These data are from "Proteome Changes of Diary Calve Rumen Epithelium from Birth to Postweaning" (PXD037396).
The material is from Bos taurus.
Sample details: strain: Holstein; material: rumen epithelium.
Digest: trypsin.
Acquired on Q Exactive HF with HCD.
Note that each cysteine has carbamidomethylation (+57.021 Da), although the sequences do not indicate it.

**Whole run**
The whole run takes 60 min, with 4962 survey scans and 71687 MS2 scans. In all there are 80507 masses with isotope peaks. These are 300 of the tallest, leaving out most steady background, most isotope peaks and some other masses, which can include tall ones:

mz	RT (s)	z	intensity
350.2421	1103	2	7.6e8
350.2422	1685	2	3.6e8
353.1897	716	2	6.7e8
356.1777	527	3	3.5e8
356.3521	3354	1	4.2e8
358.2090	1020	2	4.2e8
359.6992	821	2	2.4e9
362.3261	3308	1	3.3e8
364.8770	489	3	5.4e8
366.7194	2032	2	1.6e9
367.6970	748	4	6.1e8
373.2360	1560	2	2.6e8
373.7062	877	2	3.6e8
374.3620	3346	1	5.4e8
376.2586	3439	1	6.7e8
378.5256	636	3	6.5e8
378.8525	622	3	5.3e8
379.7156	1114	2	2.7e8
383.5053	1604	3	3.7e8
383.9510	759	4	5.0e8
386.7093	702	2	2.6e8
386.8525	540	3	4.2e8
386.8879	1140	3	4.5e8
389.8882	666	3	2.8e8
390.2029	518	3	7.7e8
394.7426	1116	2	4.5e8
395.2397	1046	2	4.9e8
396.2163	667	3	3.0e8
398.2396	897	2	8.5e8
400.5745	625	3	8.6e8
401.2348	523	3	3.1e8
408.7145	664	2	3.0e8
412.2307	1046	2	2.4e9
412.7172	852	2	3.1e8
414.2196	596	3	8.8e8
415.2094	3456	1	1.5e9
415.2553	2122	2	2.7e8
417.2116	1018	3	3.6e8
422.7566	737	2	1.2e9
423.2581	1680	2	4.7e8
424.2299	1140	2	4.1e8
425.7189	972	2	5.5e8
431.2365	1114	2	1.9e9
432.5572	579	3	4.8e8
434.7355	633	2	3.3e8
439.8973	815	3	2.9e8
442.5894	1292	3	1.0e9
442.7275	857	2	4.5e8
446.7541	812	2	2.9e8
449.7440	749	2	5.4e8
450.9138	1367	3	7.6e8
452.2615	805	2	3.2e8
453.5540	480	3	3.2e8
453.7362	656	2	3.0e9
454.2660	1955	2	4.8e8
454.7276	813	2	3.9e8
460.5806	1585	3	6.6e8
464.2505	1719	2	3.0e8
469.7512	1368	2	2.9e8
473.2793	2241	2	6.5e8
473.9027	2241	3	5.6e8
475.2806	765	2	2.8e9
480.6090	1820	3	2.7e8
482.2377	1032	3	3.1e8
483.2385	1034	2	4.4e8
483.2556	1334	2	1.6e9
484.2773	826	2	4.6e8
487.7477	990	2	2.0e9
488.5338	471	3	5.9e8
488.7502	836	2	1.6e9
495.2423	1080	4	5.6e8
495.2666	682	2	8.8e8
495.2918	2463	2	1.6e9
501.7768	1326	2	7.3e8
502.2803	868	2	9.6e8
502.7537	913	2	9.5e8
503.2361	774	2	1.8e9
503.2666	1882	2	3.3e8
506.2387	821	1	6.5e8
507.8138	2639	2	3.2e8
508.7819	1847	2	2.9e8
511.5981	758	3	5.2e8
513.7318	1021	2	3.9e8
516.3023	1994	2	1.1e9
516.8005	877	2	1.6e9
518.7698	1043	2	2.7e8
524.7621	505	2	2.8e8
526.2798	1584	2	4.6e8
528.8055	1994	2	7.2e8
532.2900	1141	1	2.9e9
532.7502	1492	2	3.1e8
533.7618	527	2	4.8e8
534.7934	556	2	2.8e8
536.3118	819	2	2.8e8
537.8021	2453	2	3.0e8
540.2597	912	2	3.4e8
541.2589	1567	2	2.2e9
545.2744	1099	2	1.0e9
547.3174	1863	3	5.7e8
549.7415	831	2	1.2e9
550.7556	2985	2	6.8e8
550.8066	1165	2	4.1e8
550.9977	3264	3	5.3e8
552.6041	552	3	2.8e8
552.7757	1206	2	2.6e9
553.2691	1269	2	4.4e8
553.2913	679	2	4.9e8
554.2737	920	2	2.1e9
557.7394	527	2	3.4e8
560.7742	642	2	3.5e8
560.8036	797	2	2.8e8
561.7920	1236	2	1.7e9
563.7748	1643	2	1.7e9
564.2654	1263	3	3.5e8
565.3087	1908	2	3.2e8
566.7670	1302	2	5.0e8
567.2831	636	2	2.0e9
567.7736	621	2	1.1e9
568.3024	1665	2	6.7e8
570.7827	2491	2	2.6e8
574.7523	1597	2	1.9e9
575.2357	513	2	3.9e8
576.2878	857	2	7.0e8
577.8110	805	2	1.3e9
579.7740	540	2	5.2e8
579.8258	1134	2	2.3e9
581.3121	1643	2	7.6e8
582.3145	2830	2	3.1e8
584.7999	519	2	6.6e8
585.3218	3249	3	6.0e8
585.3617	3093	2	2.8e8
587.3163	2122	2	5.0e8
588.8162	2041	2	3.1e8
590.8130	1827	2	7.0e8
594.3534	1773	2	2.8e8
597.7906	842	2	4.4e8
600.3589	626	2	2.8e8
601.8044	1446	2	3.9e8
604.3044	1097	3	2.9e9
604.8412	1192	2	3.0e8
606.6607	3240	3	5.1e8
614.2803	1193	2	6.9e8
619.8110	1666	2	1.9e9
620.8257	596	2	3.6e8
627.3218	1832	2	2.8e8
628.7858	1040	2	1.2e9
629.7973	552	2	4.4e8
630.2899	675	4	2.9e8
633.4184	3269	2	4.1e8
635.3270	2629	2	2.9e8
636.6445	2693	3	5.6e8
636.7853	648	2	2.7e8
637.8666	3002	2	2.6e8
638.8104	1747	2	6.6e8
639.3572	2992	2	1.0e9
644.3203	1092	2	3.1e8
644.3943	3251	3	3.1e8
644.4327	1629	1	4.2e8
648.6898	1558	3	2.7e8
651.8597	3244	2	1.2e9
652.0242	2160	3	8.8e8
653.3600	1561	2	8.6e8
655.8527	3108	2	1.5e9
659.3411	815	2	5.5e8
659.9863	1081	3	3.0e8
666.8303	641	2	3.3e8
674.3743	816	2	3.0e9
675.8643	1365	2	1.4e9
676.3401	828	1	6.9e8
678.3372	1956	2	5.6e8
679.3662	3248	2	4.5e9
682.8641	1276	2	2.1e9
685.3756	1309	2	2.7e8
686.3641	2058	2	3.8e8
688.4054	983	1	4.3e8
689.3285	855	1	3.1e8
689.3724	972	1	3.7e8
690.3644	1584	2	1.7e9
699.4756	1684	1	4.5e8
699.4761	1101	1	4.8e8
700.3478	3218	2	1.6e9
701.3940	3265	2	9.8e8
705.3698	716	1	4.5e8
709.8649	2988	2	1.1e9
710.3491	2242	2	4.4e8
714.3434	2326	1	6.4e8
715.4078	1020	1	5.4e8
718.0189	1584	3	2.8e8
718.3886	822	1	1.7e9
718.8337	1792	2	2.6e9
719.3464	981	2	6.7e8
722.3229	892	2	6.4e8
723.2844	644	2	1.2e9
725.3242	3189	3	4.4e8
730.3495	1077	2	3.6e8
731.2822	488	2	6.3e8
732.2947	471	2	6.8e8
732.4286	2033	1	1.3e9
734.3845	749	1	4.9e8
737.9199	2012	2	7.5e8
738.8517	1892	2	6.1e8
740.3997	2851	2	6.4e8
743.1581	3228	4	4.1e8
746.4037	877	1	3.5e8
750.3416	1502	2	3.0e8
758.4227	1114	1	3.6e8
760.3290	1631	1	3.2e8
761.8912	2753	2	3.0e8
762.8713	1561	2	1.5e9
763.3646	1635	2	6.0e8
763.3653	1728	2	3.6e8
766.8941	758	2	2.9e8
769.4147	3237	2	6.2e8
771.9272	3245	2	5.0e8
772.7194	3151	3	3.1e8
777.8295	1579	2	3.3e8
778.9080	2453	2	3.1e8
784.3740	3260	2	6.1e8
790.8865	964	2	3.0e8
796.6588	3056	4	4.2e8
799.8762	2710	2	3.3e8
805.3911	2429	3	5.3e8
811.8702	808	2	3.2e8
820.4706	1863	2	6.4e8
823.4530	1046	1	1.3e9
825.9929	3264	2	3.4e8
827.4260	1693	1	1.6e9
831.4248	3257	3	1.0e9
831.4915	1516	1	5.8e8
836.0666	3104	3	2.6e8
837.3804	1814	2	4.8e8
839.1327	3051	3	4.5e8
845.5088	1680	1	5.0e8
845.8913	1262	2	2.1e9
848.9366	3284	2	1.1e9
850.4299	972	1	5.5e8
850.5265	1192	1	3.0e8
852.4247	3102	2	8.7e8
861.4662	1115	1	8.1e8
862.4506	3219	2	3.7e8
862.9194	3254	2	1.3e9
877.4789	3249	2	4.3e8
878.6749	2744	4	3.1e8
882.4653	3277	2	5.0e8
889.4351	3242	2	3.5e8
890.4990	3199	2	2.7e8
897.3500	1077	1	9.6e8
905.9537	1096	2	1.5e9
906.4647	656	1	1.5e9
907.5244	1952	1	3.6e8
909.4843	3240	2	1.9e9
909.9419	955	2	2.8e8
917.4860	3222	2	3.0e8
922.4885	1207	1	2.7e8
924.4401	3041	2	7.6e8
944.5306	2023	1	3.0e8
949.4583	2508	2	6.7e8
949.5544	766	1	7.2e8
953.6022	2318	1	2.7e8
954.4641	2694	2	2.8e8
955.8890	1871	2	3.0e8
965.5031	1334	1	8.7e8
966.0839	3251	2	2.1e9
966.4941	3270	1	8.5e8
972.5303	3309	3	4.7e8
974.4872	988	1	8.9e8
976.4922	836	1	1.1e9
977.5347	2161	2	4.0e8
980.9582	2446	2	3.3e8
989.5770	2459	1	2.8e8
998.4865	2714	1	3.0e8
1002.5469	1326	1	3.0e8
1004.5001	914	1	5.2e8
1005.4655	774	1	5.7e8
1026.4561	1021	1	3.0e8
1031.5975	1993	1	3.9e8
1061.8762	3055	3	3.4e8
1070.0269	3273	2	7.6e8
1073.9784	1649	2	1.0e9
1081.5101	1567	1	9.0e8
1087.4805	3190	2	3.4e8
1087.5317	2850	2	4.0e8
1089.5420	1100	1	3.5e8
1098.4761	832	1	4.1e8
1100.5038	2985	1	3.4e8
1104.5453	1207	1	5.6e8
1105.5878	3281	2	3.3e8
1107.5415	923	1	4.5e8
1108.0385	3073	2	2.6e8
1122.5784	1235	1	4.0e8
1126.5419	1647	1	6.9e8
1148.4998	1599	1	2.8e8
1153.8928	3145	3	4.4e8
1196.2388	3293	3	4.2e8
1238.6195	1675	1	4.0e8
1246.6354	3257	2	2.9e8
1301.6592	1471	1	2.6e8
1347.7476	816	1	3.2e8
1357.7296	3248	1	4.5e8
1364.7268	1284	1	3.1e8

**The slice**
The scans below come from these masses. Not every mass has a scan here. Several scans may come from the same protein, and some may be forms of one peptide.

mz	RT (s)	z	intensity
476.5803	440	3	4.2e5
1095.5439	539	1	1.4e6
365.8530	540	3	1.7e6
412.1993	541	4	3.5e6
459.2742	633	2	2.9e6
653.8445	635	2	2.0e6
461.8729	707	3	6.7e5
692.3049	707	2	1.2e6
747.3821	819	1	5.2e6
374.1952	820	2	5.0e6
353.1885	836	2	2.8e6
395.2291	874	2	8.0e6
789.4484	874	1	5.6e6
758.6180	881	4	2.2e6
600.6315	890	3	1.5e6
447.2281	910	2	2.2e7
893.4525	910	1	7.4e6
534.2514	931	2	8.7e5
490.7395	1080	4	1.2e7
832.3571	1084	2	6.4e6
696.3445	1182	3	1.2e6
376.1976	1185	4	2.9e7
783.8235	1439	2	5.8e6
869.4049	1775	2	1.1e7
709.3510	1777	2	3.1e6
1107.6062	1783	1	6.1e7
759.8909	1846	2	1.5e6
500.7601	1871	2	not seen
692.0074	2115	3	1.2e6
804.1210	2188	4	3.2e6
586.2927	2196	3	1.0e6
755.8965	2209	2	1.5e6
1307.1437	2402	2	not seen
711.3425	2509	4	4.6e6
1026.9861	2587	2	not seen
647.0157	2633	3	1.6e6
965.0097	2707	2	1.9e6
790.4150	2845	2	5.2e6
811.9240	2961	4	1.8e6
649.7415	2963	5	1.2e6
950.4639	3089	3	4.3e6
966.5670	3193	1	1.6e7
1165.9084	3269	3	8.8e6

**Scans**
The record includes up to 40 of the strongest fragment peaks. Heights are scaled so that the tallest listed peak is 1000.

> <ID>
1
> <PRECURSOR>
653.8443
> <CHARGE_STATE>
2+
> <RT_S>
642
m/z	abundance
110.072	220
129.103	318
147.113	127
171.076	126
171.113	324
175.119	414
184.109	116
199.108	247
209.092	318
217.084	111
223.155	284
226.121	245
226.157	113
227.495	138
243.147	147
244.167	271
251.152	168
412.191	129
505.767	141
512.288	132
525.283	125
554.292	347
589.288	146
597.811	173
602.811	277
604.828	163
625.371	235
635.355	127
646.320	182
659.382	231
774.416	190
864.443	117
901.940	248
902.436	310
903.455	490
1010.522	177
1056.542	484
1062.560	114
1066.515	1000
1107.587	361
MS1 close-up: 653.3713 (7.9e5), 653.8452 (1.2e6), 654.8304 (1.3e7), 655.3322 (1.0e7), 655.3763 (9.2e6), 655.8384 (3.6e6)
Hits:
1) HIASVQGSAPSPR | 0.60
Annotated peaks: 110.072 = H immonium, 175.119 = y1, 223.155 = a2, 251.152 = b2, 1056.542 = y11

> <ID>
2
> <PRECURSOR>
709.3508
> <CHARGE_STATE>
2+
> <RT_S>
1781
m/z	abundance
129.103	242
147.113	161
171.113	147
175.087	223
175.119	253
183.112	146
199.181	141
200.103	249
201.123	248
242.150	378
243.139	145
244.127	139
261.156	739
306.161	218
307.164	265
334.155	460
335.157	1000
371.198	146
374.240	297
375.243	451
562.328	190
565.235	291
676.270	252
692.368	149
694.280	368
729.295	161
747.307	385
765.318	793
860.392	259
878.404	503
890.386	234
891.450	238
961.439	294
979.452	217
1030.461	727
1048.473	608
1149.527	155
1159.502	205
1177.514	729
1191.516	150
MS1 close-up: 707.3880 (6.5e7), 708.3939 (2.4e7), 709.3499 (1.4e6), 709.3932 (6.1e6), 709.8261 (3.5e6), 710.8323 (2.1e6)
Hits:
1) ILDSVGIEADDDR | 0.35
2) PVPGRVTMNMCR | 0.15
Another sequence also explains some of the peaks.
Annotated peaks (top candidate): 175.119 = y1, 199.181 = a2, 890.386 = y8, 1191.516 = y11

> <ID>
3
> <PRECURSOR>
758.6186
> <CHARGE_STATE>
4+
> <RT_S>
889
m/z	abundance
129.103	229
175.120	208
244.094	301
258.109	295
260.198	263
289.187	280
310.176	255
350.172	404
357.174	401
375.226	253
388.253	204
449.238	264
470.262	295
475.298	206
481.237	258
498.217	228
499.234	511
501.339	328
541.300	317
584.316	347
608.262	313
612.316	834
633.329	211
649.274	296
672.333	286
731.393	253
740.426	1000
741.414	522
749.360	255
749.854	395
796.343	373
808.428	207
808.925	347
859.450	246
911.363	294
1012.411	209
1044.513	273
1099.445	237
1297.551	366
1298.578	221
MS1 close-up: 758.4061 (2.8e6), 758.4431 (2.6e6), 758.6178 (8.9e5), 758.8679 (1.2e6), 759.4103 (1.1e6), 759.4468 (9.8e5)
Hits:
1) QEKPAERPVETPVATTPTSTDSTSGDSSR | 0.90
Annotated peaks: 175.120 = y1, 258.109 = b2, 470.262 = internal PVATT, 608.262 = y6, 633.329 = b11 2+, 649.274 = y13 2+, 731.393 = b13 2+, 796.343 = y8, 808.428 = b15-H2O 2+, 808.925 = b15-NH3 2+, 859.450 = b16-NH3 2+, 911.363 = y9, 1012.411 = y10, 1099.445 = y11, 1297.551 = y13

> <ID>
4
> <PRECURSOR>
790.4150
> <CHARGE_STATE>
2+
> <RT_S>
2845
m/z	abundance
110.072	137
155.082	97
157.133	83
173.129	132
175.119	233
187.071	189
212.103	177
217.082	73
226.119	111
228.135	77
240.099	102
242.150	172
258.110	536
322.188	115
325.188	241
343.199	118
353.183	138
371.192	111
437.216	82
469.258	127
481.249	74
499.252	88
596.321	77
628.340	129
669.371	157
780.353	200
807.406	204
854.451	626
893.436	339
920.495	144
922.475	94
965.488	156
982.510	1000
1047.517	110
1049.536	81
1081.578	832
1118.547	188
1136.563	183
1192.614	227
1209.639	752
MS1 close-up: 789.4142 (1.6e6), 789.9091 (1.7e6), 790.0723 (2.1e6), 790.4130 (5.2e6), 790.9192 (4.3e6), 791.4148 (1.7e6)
Hits:
1) EGAIQVQGQSLFFR | 0.99
Annotated peaks: 175.119 = y1, 187.071 = b2, 228.135 = internal QV, 240.099 = b3-H2O, 242.150 = internal IQ, 258.110 = b3, 322.188 = y2, 343.199 = a4, 353.183 = b4-H2O, 371.192 = b4, 469.258 = y3, 499.252 = b5, 596.321 = y10-H2O 2+, 669.371 = y5, 854.451 = y7, 965.488 = y8-NH3, 982.510 = y8, 1081.578 = y9, 1192.614 = y10-NH3, 1209.639 = y10

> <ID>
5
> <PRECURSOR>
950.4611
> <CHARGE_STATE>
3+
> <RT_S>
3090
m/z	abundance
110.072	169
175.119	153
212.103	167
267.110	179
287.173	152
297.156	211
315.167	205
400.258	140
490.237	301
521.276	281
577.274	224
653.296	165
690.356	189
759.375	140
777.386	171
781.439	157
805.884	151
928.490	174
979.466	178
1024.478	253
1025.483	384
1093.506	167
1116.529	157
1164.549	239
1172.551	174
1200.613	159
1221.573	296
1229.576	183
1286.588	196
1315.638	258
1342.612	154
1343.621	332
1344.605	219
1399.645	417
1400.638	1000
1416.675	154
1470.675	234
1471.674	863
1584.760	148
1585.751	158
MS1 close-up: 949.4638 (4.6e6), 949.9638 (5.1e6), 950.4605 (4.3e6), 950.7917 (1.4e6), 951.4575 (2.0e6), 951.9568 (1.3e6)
Hits:
1) HEGPGVLSMANAGPNTN[Deamidated]GSQFFICTIK selected as M+1 | 0.85
2) HEGPGVLSMANAGPNTNGSQFFICTIK selected as M+2 | 0.05
Deamidation and a 13C precursor both add about 1 Da.
Annotated peaks (top candidate): 110.072 = H immonium, 212.103 = internal PN, 267.110 = b2, 490.237 = b10 2+, 521.276 = y4, 577.274 = b6, 690.356 = b7, 759.375 = b8-H2O, 777.386 = b8, 781.439 = y6, 805.884 = y14-NH3 2+, 928.490 = y7, 979.466 = b10, 1093.506 = b11, 1164.549 = b12, 1200.613 = y10, 1221.573 = b13, 1286.588 = b25-NH3 2+, 1315.638 = y11, 1342.612 = b26-H2O 2+, 1399.645 = y12-NH3, 1400.638 = y12-NH3 isotope, 1416.675 = y12

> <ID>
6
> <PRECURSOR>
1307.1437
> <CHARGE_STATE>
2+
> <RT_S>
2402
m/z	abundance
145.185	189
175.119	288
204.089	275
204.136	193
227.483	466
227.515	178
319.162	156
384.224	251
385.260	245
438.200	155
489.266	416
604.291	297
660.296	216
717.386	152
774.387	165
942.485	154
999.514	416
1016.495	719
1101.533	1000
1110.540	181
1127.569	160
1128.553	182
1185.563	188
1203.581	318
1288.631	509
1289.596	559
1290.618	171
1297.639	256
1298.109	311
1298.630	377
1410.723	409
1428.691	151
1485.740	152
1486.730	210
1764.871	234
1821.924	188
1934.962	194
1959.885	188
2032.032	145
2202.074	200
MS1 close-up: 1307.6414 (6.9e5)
Hits:
1) GPSGLP[Oxidation]GPP[Oxidation]GPP[Oxidation]GSP[Oxidation]GIQGPAGLDGLDGK | 0.65
Annotated peaks: 204.136 = y2, 319.162 = y3, 438.200 = internal P[Oxidation]GPP[Oxidation]G, 489.266 = y5, 604.291 = y6, 717.386 = y7, 774.387 = y8, 942.485 = y10, 999.514 = y11, 1016.495 = y22 2+, 1101.533 = y24 2+, 1110.540 = y12-NH3, 1127.569 = y12, 1185.563 = b14-H2O, 1203.581 = b14, 1298.630 = precursor-NH3 2+, 1410.723 = y15, 1486.730 = b17, 1764.871 = y19, 1821.924 = y20, 1934.962 = y21, 2032.032 = y22, 2202.074 = y24

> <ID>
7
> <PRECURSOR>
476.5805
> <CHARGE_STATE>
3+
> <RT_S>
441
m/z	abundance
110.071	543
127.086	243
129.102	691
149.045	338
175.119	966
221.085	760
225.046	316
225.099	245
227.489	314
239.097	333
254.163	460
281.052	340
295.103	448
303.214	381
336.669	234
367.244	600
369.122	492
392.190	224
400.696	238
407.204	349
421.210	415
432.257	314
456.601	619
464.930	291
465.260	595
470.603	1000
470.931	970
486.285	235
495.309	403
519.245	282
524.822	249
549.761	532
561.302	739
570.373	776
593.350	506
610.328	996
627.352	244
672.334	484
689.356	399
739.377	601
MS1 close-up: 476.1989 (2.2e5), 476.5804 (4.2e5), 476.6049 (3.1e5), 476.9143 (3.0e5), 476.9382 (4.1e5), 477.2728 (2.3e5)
Hits:
1) RPLQDEQEEKR | 0.99
Annotated peaks: 175.119 = y1, 254.163 = b2, 303.214 = y2, 336.669 = y5-NH3 2+, 367.244 = b3, 400.696 = y6-H2O 2+, 432.257 = y3, 495.309 = b4, 561.302 = y4, 610.328 = b5, 672.334 = y5-NH3, 689.356 = y5, 739.377 = b6

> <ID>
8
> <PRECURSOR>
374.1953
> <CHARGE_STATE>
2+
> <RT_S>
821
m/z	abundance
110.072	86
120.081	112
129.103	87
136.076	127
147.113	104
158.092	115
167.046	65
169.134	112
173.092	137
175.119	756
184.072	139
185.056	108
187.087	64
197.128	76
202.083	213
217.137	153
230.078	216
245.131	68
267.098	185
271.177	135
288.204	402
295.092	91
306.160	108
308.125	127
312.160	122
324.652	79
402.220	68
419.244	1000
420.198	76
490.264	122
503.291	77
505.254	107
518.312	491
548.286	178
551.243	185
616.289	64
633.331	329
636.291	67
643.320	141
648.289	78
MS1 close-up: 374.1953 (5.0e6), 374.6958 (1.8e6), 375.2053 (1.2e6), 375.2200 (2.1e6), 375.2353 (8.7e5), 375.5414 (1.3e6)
Hits:
1) [Acetyl]-MAASGLR | 0.95
Annotated peaks: 158.092 = y1-NH3, 175.119 = y1, 271.177 = y2-NH3, 288.204 = y2, 503.291 = y5

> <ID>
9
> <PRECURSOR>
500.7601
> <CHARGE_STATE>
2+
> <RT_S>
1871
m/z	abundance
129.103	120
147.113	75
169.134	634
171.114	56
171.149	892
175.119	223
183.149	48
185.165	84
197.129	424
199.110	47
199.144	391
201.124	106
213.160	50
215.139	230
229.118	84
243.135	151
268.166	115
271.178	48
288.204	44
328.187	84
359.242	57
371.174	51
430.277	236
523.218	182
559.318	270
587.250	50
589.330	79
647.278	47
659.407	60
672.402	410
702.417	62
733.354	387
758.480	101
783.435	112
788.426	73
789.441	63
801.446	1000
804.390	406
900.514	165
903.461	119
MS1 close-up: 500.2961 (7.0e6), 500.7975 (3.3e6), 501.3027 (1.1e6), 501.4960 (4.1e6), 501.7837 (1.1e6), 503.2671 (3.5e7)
Hits:
1) PVAPICTDK | 0.99
Annotated peaks: 129.103 = y1-H2O, 147.113 = y1, 169.134 = a2, 197.129 = b2, 268.166 = b3, 371.174 = internal PIC, 523.218 = y4, 587.250 = internal PICTD, 733.354 = y6, 804.390 = y7, 903.461 = y8

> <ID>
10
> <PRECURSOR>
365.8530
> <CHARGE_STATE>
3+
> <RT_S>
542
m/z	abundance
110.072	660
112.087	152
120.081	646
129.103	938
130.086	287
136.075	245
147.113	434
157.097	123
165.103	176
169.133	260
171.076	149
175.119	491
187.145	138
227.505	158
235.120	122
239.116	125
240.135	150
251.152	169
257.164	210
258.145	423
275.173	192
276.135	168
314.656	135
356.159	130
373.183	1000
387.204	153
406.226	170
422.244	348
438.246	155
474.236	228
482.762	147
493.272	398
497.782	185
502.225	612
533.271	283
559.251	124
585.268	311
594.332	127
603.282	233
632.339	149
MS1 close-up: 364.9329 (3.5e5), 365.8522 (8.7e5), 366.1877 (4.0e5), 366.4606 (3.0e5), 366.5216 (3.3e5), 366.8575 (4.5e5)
Hits:
1) RTDETAFQK | 0.99
Annotated peaks: 112.087 = R-NH3 immonium, 120.081 = F immonium, 129.103 = y1-H2O, 130.086 = y1-NH3, 147.113 = y1, 257.164 = y2-H2O, 258.145 = y2-NH3, 275.173 = y2, 276.135 = internal FQ, 356.159 = b3-NH3, 373.183 = b3, 422.244 = y3, 493.272 = y4, 502.225 = b4, 585.268 = b5-H2O, 594.332 = y5, 603.282 = b5

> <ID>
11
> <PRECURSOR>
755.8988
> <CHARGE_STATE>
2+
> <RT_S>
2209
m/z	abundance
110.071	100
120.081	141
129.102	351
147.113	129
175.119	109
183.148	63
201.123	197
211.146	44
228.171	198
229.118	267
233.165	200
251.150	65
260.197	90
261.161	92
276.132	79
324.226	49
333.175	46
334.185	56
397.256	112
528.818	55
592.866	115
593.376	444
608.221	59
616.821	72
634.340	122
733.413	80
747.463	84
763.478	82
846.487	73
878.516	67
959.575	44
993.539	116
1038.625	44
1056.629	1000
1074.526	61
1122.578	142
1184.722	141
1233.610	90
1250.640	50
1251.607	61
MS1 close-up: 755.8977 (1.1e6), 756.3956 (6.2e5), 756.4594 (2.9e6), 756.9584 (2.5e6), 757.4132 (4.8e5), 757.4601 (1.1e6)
Hits:
1) LFQEM[Oxidation]LDTLKEK | 0.95
Annotated peaks: 120.081 = F immonium, 129.102 = y1-H2O, 147.113 = y1, 233.165 = a2, 261.161 = b2, 616.821 = y10-H2O 2+, 733.413 = y6, 846.487 = y7, 993.539 = y8, 1122.578 = y9, 1233.610 = y10-NH3, 1250.640 = y10

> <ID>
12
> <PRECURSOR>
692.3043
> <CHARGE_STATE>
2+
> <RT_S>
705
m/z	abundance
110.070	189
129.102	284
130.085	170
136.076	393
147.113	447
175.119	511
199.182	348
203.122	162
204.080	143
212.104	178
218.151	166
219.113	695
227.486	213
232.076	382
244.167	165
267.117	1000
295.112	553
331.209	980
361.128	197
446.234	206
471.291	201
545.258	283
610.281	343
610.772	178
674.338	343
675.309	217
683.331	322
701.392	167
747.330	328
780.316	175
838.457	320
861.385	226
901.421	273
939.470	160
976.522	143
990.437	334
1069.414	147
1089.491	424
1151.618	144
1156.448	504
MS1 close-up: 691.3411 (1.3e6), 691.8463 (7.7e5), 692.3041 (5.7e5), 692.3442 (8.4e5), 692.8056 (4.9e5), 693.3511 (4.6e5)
Hits:
1) YMVENHGENYK | 0.99
Annotated peaks: 110.070 = H immonium, 129.102 = y1-H2O, 130.085 = y1-NH3, 136.076 = Y immonium, 147.113 = y1, 267.117 = a2, 295.112 = b2, 545.258 = y9 2+, 610.281 = y5, 610.772 = y10 2+, 747.330 = y6, 861.385 = y7, 990.437 = y8, 1089.491 = y9

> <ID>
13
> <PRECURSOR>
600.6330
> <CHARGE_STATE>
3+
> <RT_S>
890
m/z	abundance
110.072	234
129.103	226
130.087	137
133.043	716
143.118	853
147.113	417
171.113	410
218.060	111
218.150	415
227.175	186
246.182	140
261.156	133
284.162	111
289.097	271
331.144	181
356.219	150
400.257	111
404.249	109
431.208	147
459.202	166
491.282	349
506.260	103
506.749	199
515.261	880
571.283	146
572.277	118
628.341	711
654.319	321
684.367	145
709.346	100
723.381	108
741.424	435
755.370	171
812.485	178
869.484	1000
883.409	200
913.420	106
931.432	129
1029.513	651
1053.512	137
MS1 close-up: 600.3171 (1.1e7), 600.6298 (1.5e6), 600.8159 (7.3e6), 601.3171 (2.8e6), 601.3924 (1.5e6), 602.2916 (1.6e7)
Hits:
1) TRPESICSITPSAHDK selected as M+1 | 0.90
Annotated peaks: 110.072 = H immonium, 129.103 = y1-H2O, 130.087 = y1-NH3, 133.043 = C(cam) immonium, 147.113 = y1, 571.283 = b5, 654.319 = y6, 684.367 = b6, 755.370 = y7, 913.420 = b8-H2O, 931.432 = b8

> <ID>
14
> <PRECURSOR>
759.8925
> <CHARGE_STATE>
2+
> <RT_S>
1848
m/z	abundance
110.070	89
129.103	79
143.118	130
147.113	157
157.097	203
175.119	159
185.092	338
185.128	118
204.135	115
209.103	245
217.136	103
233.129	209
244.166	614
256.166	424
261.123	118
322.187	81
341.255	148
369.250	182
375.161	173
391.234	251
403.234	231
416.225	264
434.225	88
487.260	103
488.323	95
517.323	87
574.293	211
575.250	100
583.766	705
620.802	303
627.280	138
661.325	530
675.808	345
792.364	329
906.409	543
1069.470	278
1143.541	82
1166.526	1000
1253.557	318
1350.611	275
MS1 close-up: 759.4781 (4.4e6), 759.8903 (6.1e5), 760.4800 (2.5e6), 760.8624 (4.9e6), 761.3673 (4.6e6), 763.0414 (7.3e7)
Hits:
1) AHLGSCTLGTFVAGK | 0.90
Annotated peaks: 110.070 = H immonium, 129.103 = y1-H2O, 147.113 = y1, 204.135 = y2, 209.103 = b2, 322.187 = b3
Probable second peptide in the scan: GLPSPYNMSSAPGSR (2+), giving 175.119 = y1, 416.225 = y4, 487.260 = y5, 574.293 = y6, 661.325 = y7, 792.364 = y8, 906.409 = y9, 1069.470 = y10, 1166.526 = y11, 1253.557 = y12, 1350.611 = y13

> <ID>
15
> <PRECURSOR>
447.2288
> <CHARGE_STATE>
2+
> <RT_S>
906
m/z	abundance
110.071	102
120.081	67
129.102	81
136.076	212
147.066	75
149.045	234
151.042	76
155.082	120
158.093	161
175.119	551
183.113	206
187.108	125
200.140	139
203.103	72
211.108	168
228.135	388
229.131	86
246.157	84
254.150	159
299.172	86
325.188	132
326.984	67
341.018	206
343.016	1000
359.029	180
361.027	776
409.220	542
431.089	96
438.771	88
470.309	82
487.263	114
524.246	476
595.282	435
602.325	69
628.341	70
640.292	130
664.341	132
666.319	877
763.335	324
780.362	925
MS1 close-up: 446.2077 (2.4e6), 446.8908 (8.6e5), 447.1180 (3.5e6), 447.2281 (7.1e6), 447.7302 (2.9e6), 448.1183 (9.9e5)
Hits:
1) INAADYAR | 0.99
Annotated peaks: 136.076 = Y immonium, 158.093 = y1-NH3, 175.119 = y1, 200.140 = a2, 211.108 = b2-NH3, 228.135 = b2, 229.131 = y2-NH3, 246.157 = y2, 299.172 = b3, 409.220 = y3, 524.246 = y4, 595.282 = y5, 666.319 = y6, 763.335 = y7-NH3, 780.362 = y7

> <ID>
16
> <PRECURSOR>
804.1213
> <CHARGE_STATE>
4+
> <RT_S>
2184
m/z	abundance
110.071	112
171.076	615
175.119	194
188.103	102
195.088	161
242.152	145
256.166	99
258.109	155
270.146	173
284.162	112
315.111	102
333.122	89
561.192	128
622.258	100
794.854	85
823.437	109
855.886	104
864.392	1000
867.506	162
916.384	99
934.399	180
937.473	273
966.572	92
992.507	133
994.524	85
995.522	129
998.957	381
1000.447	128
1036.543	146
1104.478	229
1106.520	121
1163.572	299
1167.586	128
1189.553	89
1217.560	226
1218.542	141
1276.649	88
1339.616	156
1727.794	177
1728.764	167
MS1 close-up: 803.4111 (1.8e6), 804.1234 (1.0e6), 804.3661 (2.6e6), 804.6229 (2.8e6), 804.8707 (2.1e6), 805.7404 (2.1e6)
Hits:
1) GHP[Oxidation]GSP[Oxidation]GPAGSP[Oxidation]GLP[Oxidation]GVP[Oxidation]GSMGDMVNYDEIKR | 0.35
Annotated peaks: 110.071 = H immonium, 171.076 = internal P[Oxidation]G, 175.119 = y1, 195.088 = b2, 258.109 = internal P[Oxidation]GS, 270.146 = internal P[Oxidation]GV, 284.162 = internal P[Oxidation]GL, 333.122 = internal GSMG, 622.258 = b7, 823.437 = y6, 855.886 = y15-NH3 2+, 864.392 = y15 2+, 916.384 = b11-H2O, 934.399 = b11, 937.473 = y7, 998.957 = y18 2+, 1036.543 = y8, 1104.478 = b13, 1167.586 = y9, 1189.553 = a14, 1217.560 = b14, 1339.616 = y11, 1727.794 = y15

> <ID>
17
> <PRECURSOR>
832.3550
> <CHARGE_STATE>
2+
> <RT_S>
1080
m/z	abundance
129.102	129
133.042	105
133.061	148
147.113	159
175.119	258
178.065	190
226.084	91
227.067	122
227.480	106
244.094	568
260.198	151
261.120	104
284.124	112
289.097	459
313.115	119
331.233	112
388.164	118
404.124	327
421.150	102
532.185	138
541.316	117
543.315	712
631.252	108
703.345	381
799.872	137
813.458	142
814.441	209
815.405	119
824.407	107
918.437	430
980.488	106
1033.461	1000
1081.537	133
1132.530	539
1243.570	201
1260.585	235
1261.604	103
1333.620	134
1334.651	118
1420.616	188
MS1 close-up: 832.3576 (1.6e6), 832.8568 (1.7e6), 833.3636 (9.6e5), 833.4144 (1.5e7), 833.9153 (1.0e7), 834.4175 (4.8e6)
Hits:
1) DQCQVDSQCPDALK | 0.99
Annotated peaks: 129.102 = y1-H2O, 133.042 = C(cam) immonium, 147.113 = y1, 226.084 = b2-H2O, 227.067 = b2-NH3, 244.094 = b2, 260.198 = y2, 284.124 = internal PDA, 289.097 = internal QC, 331.233 = y3, 388.164 = internal CQV, 404.124 = b3, 532.185 = b4, 543.315 = y5, 631.252 = b5, 703.345 = y6, 918.437 = y8, 1033.461 = y9, 1132.530 = y10, 1243.570 = y11-NH3, 1260.585 = y11, 1420.616 = y12

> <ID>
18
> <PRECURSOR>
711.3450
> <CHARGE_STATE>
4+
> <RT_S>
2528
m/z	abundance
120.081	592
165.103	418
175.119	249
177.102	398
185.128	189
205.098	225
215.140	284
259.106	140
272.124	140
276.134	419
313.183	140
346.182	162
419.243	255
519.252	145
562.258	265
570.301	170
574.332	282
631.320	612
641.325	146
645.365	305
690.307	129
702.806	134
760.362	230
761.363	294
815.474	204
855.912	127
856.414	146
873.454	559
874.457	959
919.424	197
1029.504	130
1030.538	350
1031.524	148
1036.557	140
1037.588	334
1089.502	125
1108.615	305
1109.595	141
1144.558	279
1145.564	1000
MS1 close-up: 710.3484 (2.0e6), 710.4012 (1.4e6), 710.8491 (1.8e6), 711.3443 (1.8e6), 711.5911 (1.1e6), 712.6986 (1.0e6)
Hits:
1) ELEALGHELPGHLFHDDELQTDGNR | 0.60
Annotated peaks: 120.081 = F immonium, 175.119 = y1, 215.140 = a2, 346.182 = y3, 562.258 = y5, 690.307 = y6
Probable second peptide in the scan: FQDGVLEPDFPR (2+), giving 276.134 = b2, 419.243 = y3, 631.320 = y5, 760.362 = y6, 1144.558 = y10

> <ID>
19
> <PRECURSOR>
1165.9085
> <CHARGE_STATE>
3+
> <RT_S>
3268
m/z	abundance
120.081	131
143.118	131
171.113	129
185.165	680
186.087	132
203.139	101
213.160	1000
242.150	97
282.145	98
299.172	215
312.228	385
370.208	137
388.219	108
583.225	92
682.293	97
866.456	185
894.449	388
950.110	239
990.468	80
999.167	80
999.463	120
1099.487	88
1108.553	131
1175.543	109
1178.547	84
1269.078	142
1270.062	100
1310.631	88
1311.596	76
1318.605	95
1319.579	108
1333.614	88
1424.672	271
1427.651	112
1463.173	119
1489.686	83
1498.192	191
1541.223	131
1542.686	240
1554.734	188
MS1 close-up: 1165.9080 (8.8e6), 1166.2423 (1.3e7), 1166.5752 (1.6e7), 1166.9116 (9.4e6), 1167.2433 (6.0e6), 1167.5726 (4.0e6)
Hits:
1) VLVMEGAGHPCYLDKPEEWHTGLLDFLQGLA | 0.90
Annotated peaks: 120.081 = F immonium, 143.118 = internal GL-CO, 171.113 = internal GL, 185.165 = a2, 186.087 = internal QG, 203.139 = y2, 213.160 = b2, 242.150 = y3-H2O, 299.172 = internal LQG, 312.228 = b3, 370.208 = y4-H2O, 388.219 = y4, 866.456 = a9, 894.449 = b9, 1310.631 = b23 2+, 1424.672 = b25 2+, 1489.686 = b26-NH3 2+

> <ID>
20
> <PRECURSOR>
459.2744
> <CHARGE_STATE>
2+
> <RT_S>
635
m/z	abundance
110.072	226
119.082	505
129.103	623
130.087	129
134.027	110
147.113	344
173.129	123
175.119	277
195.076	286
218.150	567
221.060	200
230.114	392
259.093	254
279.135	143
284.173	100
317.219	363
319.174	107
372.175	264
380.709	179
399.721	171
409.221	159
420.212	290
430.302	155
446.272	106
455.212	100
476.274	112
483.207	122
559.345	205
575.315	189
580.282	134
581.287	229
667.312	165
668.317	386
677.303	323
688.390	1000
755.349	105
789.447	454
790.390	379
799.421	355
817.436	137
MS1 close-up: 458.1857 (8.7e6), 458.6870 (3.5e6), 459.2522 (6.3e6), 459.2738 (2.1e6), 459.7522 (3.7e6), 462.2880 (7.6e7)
Hits:
1) KTLEAISR | 0.99
Annotated peaks: 175.119 = y1, 446.272 = y4, 575.315 = y5, 789.447 = y7

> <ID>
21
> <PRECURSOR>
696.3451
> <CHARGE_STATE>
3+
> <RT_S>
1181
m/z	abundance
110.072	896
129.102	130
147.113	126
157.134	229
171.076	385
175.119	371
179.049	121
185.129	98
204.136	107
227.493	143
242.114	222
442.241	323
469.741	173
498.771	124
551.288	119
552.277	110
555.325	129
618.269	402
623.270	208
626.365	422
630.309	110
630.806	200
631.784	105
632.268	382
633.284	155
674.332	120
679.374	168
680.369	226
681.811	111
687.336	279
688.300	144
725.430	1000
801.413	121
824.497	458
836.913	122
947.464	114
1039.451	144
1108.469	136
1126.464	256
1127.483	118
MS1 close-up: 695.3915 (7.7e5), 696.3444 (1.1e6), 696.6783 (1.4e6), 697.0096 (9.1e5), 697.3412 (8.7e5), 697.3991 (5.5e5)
Hits:
1) ALTEHQDEDSHVVALP[Oxidation]GPR | 0.70
Annotated peaks: 110.072 = H immonium, 157.134 = a2, 171.076 = internal P[Oxidation]G, 175.119 = y1, 185.129 = b2, 442.241 = y4, 552.277 = b5, 555.325 = y5, 623.270 = b11-H2O 2+, 626.365 = y6, 632.268 = b11 2+, 681.811 = b12 2+, 725.430 = y7, 824.497 = y8, 836.913 = y15 2+, 1039.451 = b9, 1108.469 = b10-H2O, 1126.464 = b10

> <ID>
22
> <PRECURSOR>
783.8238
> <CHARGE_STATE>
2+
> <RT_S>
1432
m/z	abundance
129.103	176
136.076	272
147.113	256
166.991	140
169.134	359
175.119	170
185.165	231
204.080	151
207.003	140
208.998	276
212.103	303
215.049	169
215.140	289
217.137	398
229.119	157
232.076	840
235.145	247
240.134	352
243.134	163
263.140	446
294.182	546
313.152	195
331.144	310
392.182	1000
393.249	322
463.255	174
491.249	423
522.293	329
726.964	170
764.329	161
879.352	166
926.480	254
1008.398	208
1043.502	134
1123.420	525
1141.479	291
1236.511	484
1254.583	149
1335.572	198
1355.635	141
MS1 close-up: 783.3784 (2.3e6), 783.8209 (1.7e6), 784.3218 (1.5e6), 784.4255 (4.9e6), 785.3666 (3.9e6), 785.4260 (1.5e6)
Hits:
1) ACVLDEDCDDNLK | 0.99
Annotated peaks: 129.103 = y1-H2O, 147.113 = y1, 204.080 = a2, 232.076 = b2, 331.144 = b3, 764.329 = y6, 879.352 = y7, 1008.398 = y8, 1123.420 = y9, 1236.511 = y10, 1335.572 = y11

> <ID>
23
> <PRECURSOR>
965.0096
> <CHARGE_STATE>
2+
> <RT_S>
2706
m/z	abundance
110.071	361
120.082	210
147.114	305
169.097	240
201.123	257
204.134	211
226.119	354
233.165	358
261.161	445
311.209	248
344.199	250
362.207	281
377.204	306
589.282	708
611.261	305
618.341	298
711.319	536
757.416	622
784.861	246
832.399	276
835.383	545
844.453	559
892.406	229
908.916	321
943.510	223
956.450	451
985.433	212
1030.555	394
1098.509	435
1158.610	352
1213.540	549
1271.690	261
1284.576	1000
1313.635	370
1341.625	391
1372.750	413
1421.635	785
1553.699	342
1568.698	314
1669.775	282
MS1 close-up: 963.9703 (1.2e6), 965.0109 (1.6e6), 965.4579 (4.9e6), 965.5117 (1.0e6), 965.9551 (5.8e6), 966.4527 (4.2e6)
Hits:
1) SMPAGLTLQSVSPQSLQGK | 0.99
Annotated peaks: 147.114 = y1, 204.134 = y2, 226.119 = internal PAG, 757.416 = y7, 844.453 = y8, 943.510 = y9, 1030.555 = y10, 1158.610 = y11, 1271.690 = y12, 1372.750 = y13

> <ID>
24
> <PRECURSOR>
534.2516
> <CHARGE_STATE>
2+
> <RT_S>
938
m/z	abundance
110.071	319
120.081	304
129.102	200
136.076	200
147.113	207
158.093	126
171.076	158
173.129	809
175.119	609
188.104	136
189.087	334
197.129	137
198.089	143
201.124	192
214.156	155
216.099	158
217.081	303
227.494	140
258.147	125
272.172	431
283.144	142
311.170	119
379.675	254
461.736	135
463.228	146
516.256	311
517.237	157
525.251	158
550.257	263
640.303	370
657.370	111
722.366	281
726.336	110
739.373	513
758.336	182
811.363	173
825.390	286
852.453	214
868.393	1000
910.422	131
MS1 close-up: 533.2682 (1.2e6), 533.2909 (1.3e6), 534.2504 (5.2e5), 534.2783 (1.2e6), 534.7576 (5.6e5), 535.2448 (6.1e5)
Hits:
1) SEEPEFTTK | 0.90
Annotated peaks: 120.081 = F immonium, 129.102 = y1-H2O, 147.113 = y1, 189.087 = a2, 217.081 = b2, 525.251 = precursor-H2O 2+, 722.366 = y6

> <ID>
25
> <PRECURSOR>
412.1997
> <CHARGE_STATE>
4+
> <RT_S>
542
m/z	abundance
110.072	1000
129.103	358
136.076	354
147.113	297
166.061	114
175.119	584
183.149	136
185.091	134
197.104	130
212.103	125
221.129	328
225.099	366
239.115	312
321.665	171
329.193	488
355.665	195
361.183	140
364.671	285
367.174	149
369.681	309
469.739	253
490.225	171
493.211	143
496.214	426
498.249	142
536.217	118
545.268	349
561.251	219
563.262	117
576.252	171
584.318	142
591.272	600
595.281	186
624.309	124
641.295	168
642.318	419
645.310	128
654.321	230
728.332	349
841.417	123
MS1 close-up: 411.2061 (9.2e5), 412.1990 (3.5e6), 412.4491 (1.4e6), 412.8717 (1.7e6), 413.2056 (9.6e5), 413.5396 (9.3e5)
Hits:
1) GGSHPNTGPLHTEADR | 0.99
Annotated peaks: 110.072 = H immonium, 175.119 = y1, 355.665 = y6-H2O 2+, 361.183 = y3, 364.671 = y6 2+, 469.739 = y8 2+, 490.225 = y4, 498.249 = y9 2+, 591.272 = y5, 645.310 = y12-H2O 2+, 654.321 = y12 2+, 728.332 = y6, 841.417 = y7

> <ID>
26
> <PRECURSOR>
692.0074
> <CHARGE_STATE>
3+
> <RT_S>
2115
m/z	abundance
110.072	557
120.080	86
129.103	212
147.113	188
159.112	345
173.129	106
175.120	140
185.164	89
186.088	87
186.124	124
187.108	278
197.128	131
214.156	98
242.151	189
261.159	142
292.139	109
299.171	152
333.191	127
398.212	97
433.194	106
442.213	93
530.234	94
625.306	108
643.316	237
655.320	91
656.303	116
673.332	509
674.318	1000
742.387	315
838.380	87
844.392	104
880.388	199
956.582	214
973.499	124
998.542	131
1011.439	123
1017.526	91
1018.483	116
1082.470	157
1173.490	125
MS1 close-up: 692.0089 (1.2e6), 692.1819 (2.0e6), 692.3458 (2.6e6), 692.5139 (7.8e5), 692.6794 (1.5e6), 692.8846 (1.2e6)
Hits:
1) GATLSHYNIVNN[Deamidated]ANMIGQR | 0.20
2) GATLSHYNIVN[Deamidated]NANMIGQR | 0.20
These differ only in where the modification sits.
Annotated peaks (top candidate): 110.072 = H immonium, 175.120 = y1, 643.316 = b12 2+, 844.392 = b8, 973.499 = y17 2+, 1018.483 = y9

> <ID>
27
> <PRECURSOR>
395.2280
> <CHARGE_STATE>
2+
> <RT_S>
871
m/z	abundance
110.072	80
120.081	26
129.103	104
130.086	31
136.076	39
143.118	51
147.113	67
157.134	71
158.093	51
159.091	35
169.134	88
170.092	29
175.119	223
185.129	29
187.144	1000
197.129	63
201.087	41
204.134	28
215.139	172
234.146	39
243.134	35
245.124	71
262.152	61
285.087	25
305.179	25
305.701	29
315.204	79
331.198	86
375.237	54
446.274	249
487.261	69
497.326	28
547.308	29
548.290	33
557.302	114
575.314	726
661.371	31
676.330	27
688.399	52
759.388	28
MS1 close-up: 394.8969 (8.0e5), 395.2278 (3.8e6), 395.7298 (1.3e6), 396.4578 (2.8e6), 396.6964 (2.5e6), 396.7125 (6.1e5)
Relative to scan 20, this peptide measures about 128.09 Da lighter. Recurring here: scan 20's y1, y4 and y5.
Hits:
1) TLEAISR | 0.99
Annotated peaks: 157.134 = internal AI-CO, 158.093 = y1-NH3, 175.119 = y1, 185.129 = internal AI, 187.144 = a2, 197.129 = b2-H2O, 201.087 = internal EA, 215.139 = b2, 243.134 = internal LE, 245.124 = y2-NH3, 262.152 = y2, 375.237 = y3, 446.274 = y4, 557.302 = y5-H2O, 575.314 = y5, 688.399 = y6

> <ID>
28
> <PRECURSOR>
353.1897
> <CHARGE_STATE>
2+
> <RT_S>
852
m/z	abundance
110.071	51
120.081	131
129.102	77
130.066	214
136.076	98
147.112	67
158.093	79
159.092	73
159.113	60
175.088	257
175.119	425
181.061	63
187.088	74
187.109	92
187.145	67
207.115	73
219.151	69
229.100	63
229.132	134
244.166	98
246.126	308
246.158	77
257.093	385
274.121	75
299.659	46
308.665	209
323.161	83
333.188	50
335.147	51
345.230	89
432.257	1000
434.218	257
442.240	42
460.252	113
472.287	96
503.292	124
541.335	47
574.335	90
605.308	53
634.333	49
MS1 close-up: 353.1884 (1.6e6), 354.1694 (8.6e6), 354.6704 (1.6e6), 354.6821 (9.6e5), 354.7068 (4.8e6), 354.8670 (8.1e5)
Hits:
1) MAASGLR | 0.90
2) MAGIGTR | 0.05
Another sequence also explains some of the peaks.
Annotated peaks (top candidate): 158.093 = y1-NH3, 175.088 = a2, 175.119 = y1, 246.126 = a3, 274.121 = b3, 345.230 = y3, 432.257 = y4, 503.292 = y5, 574.335 = y6

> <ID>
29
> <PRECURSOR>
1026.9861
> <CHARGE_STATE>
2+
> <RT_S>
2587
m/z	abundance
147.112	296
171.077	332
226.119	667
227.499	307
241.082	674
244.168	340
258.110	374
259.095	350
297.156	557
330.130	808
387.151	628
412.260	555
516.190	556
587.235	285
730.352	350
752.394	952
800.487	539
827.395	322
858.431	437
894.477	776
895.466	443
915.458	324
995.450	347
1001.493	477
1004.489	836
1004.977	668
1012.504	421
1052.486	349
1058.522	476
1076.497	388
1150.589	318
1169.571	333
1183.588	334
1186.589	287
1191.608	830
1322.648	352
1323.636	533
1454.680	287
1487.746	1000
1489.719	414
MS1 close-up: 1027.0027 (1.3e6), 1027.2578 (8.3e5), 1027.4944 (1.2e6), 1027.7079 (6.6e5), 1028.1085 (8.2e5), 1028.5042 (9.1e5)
Hits:
1) SPDWLMHQGPPDTAEMIK | 0.90
Annotated peaks: 147.112 = y1, 995.450 = b8, 1001.493 = y9, 1058.522 = y10, 1169.571 = y11-NH3, 1186.589 = y11, 1323.636 = y12, 1454.680 = y13

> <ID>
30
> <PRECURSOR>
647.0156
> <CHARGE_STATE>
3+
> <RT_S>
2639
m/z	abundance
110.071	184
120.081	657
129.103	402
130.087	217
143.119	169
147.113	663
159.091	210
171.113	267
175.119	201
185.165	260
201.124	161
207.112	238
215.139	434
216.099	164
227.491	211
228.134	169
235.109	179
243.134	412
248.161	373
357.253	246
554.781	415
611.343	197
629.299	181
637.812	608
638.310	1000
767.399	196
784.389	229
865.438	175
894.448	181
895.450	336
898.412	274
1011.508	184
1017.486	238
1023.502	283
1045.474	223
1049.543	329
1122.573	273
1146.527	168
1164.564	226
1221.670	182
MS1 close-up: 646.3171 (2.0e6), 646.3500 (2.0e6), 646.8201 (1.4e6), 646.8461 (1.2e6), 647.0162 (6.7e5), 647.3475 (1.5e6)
Hits:
1) FSQELLSN[Deamidated]GQLNHLPLK | 0.50
2) FSQELLSNGQLN[Deamidated]HLPLK | 0.10
These differ only in where the modification sits.
Annotated peaks (top candidate): 110.071 = H immonium, 120.081 = F immonium, 129.103 = y1-H2O, 130.087 = y1-NH3, 147.113 = y1, 207.112 = a2, 235.109 = b2, 357.253 = y3, 611.343 = y11 2+, 1221.670 = y11

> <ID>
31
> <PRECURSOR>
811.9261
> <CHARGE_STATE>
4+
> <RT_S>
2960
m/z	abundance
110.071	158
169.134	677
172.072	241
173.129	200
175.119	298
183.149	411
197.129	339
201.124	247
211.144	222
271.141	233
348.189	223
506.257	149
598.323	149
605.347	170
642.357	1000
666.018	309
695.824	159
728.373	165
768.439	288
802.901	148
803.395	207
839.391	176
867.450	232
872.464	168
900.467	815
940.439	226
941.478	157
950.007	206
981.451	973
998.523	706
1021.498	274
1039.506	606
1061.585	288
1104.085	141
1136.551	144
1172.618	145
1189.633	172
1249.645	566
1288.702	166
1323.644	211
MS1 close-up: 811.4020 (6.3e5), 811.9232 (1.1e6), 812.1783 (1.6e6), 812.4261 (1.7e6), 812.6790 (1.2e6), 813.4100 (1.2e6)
Hits:
1) LSSGELDHTVPLPVGGFSYVQGHVGLHLSNK | 0.90
Annotated peaks: 110.071 = H immonium, 169.134 = internal VP-CO, 173.129 = a2, 183.149 = internal PL-CO, 197.129 = internal VP, 201.124 = b2, 211.144 = internal PL, 348.189 = y3, 666.018 = y19 3+, 768.439 = y7, 839.391 = b8, 900.467 = y17 2+, 940.439 = b9, 941.478 = y18-NH3 2+, 950.007 = y18 2+, 998.523 = y19 2+, 1021.498 = b10-H2O, 1039.506 = b10, 1061.585 = y10, 1136.551 = b11, 1172.618 = y11-NH3, 1189.633 = y11, 1249.645 = b12, 1288.702 = y12

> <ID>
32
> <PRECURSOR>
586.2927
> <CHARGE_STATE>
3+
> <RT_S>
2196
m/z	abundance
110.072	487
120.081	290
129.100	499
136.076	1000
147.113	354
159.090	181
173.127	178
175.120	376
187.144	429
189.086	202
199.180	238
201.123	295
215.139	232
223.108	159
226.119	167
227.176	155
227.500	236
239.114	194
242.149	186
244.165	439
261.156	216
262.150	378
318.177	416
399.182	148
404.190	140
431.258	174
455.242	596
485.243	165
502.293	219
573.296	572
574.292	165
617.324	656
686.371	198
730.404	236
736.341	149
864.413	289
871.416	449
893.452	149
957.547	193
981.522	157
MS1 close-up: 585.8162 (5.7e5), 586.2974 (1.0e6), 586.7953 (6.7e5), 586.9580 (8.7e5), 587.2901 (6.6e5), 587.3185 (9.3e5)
Hits:
1) YSDKELQYIDAIGNK | 0.90
Annotated peaks: 129.100 = y1-H2O, 136.076 = Y immonium, 147.113 = y1, 223.108 = a2, 242.149 = internal AIG, 261.156 = y2, 318.177 = y3, 431.258 = y4, 502.293 = y5, 617.324 = y6, 730.404 = y7, 736.341 = b6, 864.413 = b7

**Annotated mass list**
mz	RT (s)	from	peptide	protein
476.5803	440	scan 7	RPLQDEQEEKR	TCHH
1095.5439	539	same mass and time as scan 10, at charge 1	RTDETAFQK	S100A4
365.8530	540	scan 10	RTDETAFQK	S100A4
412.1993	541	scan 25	GGSHPNTGPLHTEADR	PLEKHA5
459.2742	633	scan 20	KTLEAISR	ACSF2
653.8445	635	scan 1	HIASVQGSAPSPR (uncertain)	RANBP2, if the peptide is right
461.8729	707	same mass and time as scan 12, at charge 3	YMVENHGENYK	NOP16
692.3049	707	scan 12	YMVENHGENYK	NOP16
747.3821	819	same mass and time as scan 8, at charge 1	[Acetyl]-MAASGLR	NDUFA6
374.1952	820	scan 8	[Acetyl]-MAASGLR	NDUFA6
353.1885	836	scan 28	MAASGLR	NDUFA6
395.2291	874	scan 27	TLEAISR	ACSF2
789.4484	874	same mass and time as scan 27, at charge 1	TLEAISR	ACSF2
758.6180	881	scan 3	QEKPAERPVETPVATTPTSTDSTSGDSSR	RAD23B
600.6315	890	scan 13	TRPESICSITPSAHDK selected as M+1	PLEKHA5
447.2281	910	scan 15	INAADYAR	ABHD14B
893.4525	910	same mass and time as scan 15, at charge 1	INAADYAR	ABHD14B
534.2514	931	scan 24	SEEPEFTTK	RANBP2
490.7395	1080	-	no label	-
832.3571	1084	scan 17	DQCQVDSQCPDALK	WFDC2
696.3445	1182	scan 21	ALTEHQDEDSHVVALP[Oxidation]GPR (uncertain)	COL16A1, if the peptide is right
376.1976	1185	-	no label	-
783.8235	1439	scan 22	ACVLDEDCDDNLK	WFDC2
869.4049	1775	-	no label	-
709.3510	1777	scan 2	ILDSVGIEADDDR (only a guess)	RPLP2, if the peptide is right
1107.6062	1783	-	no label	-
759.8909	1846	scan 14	AHLGSCTLGTFVAGK	ZNF512
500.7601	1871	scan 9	PVAPICTDK	ABHD14B
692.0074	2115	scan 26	GATLSHYNIVNN[Deamidated]ANMIGQR (only a guess)	ACSF2, if the peptide is right
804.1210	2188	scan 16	GHP[Oxidation]GSP[Oxidation]GPAGSP[Oxidation]GLP[Oxidation]GVP[Oxidation]GSMGDMVNYDEIKR (only a guess)	COL16A1, if the peptide is right
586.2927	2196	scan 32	YSDKELQYIDAIGNK	BAIAP2
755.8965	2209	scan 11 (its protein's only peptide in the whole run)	LFQEM[Oxidation]LDTLKEK	TRIML2 (rests on one peptide)
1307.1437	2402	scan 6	GPSGLP[Oxidation]GPP[Oxidation]GPP[Oxidation]GSP[Oxidation]GIQGPAGLDGLDGK (uncertain)	COL16A1, if the peptide is right
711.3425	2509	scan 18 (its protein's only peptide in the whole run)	ELEALGHELPGHLFHDDELQTDGNR (uncertain)	BID, if the peptide is right (rests on one peptide)
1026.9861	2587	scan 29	SPDWLMHQGPPDTAEMIK	KGD4
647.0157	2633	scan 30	FSQELLSN[Deamidated]GQLNHLPLK (uncertain)	UBTF, if the peptide is right
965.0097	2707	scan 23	SMPAGLTLQSVSPQSLQGK	PLEKHA5
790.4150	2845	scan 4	EGAIQVQGQSLFFR	ABHD14B
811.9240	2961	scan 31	LSSGELDHTVPLPVGGFSYVQGHVGLHLSNK	ACSF2
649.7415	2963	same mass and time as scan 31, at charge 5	LSSGELDHTVPLPVGGFSYVQGHVGLHLSNK	ACSF2
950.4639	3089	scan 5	HEGPGVLSMANAGPNTN[Deamidated]GSQFFICTIK selected as M+1	PPIF
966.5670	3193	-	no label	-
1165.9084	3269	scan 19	VLVMEGAGHPCYLDKPEEWHTGLLDFLQGLA	ABHD14B

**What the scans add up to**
- Scans 4, 9, 15 and 19: 4 peptides of Putative protein-lysine deacylase ABHD14B (ABHD14B, A7YY28). These scans cover residues 8-21, 133-149 and 180-210 of its 210 residues.
- Scans 13, 23 and 25: 3 peptides of Pleckstrin homology domain containing A5 (PLEKHA5, A0A3Q1MKS3). These scans cover residues 280-295, 359-374 and 516-534 of its 1037 residues.
- Scans 17 and 22: 2 peptides of WAP four-disulfide core domain protein 2 (WFDC2, G3MX65). These scans cover residues 47-59 and 140-153 of its 169 residues.
- Scans 20, 27 and 31: 3 peptides of Medium-chain acyl-CoA ligase ACSF2, mitochondrial (ACSF2, Q17QJ1). These scans cover residues 42-72 and 340-347 of its 615 residues. Scan 26 may belong here too.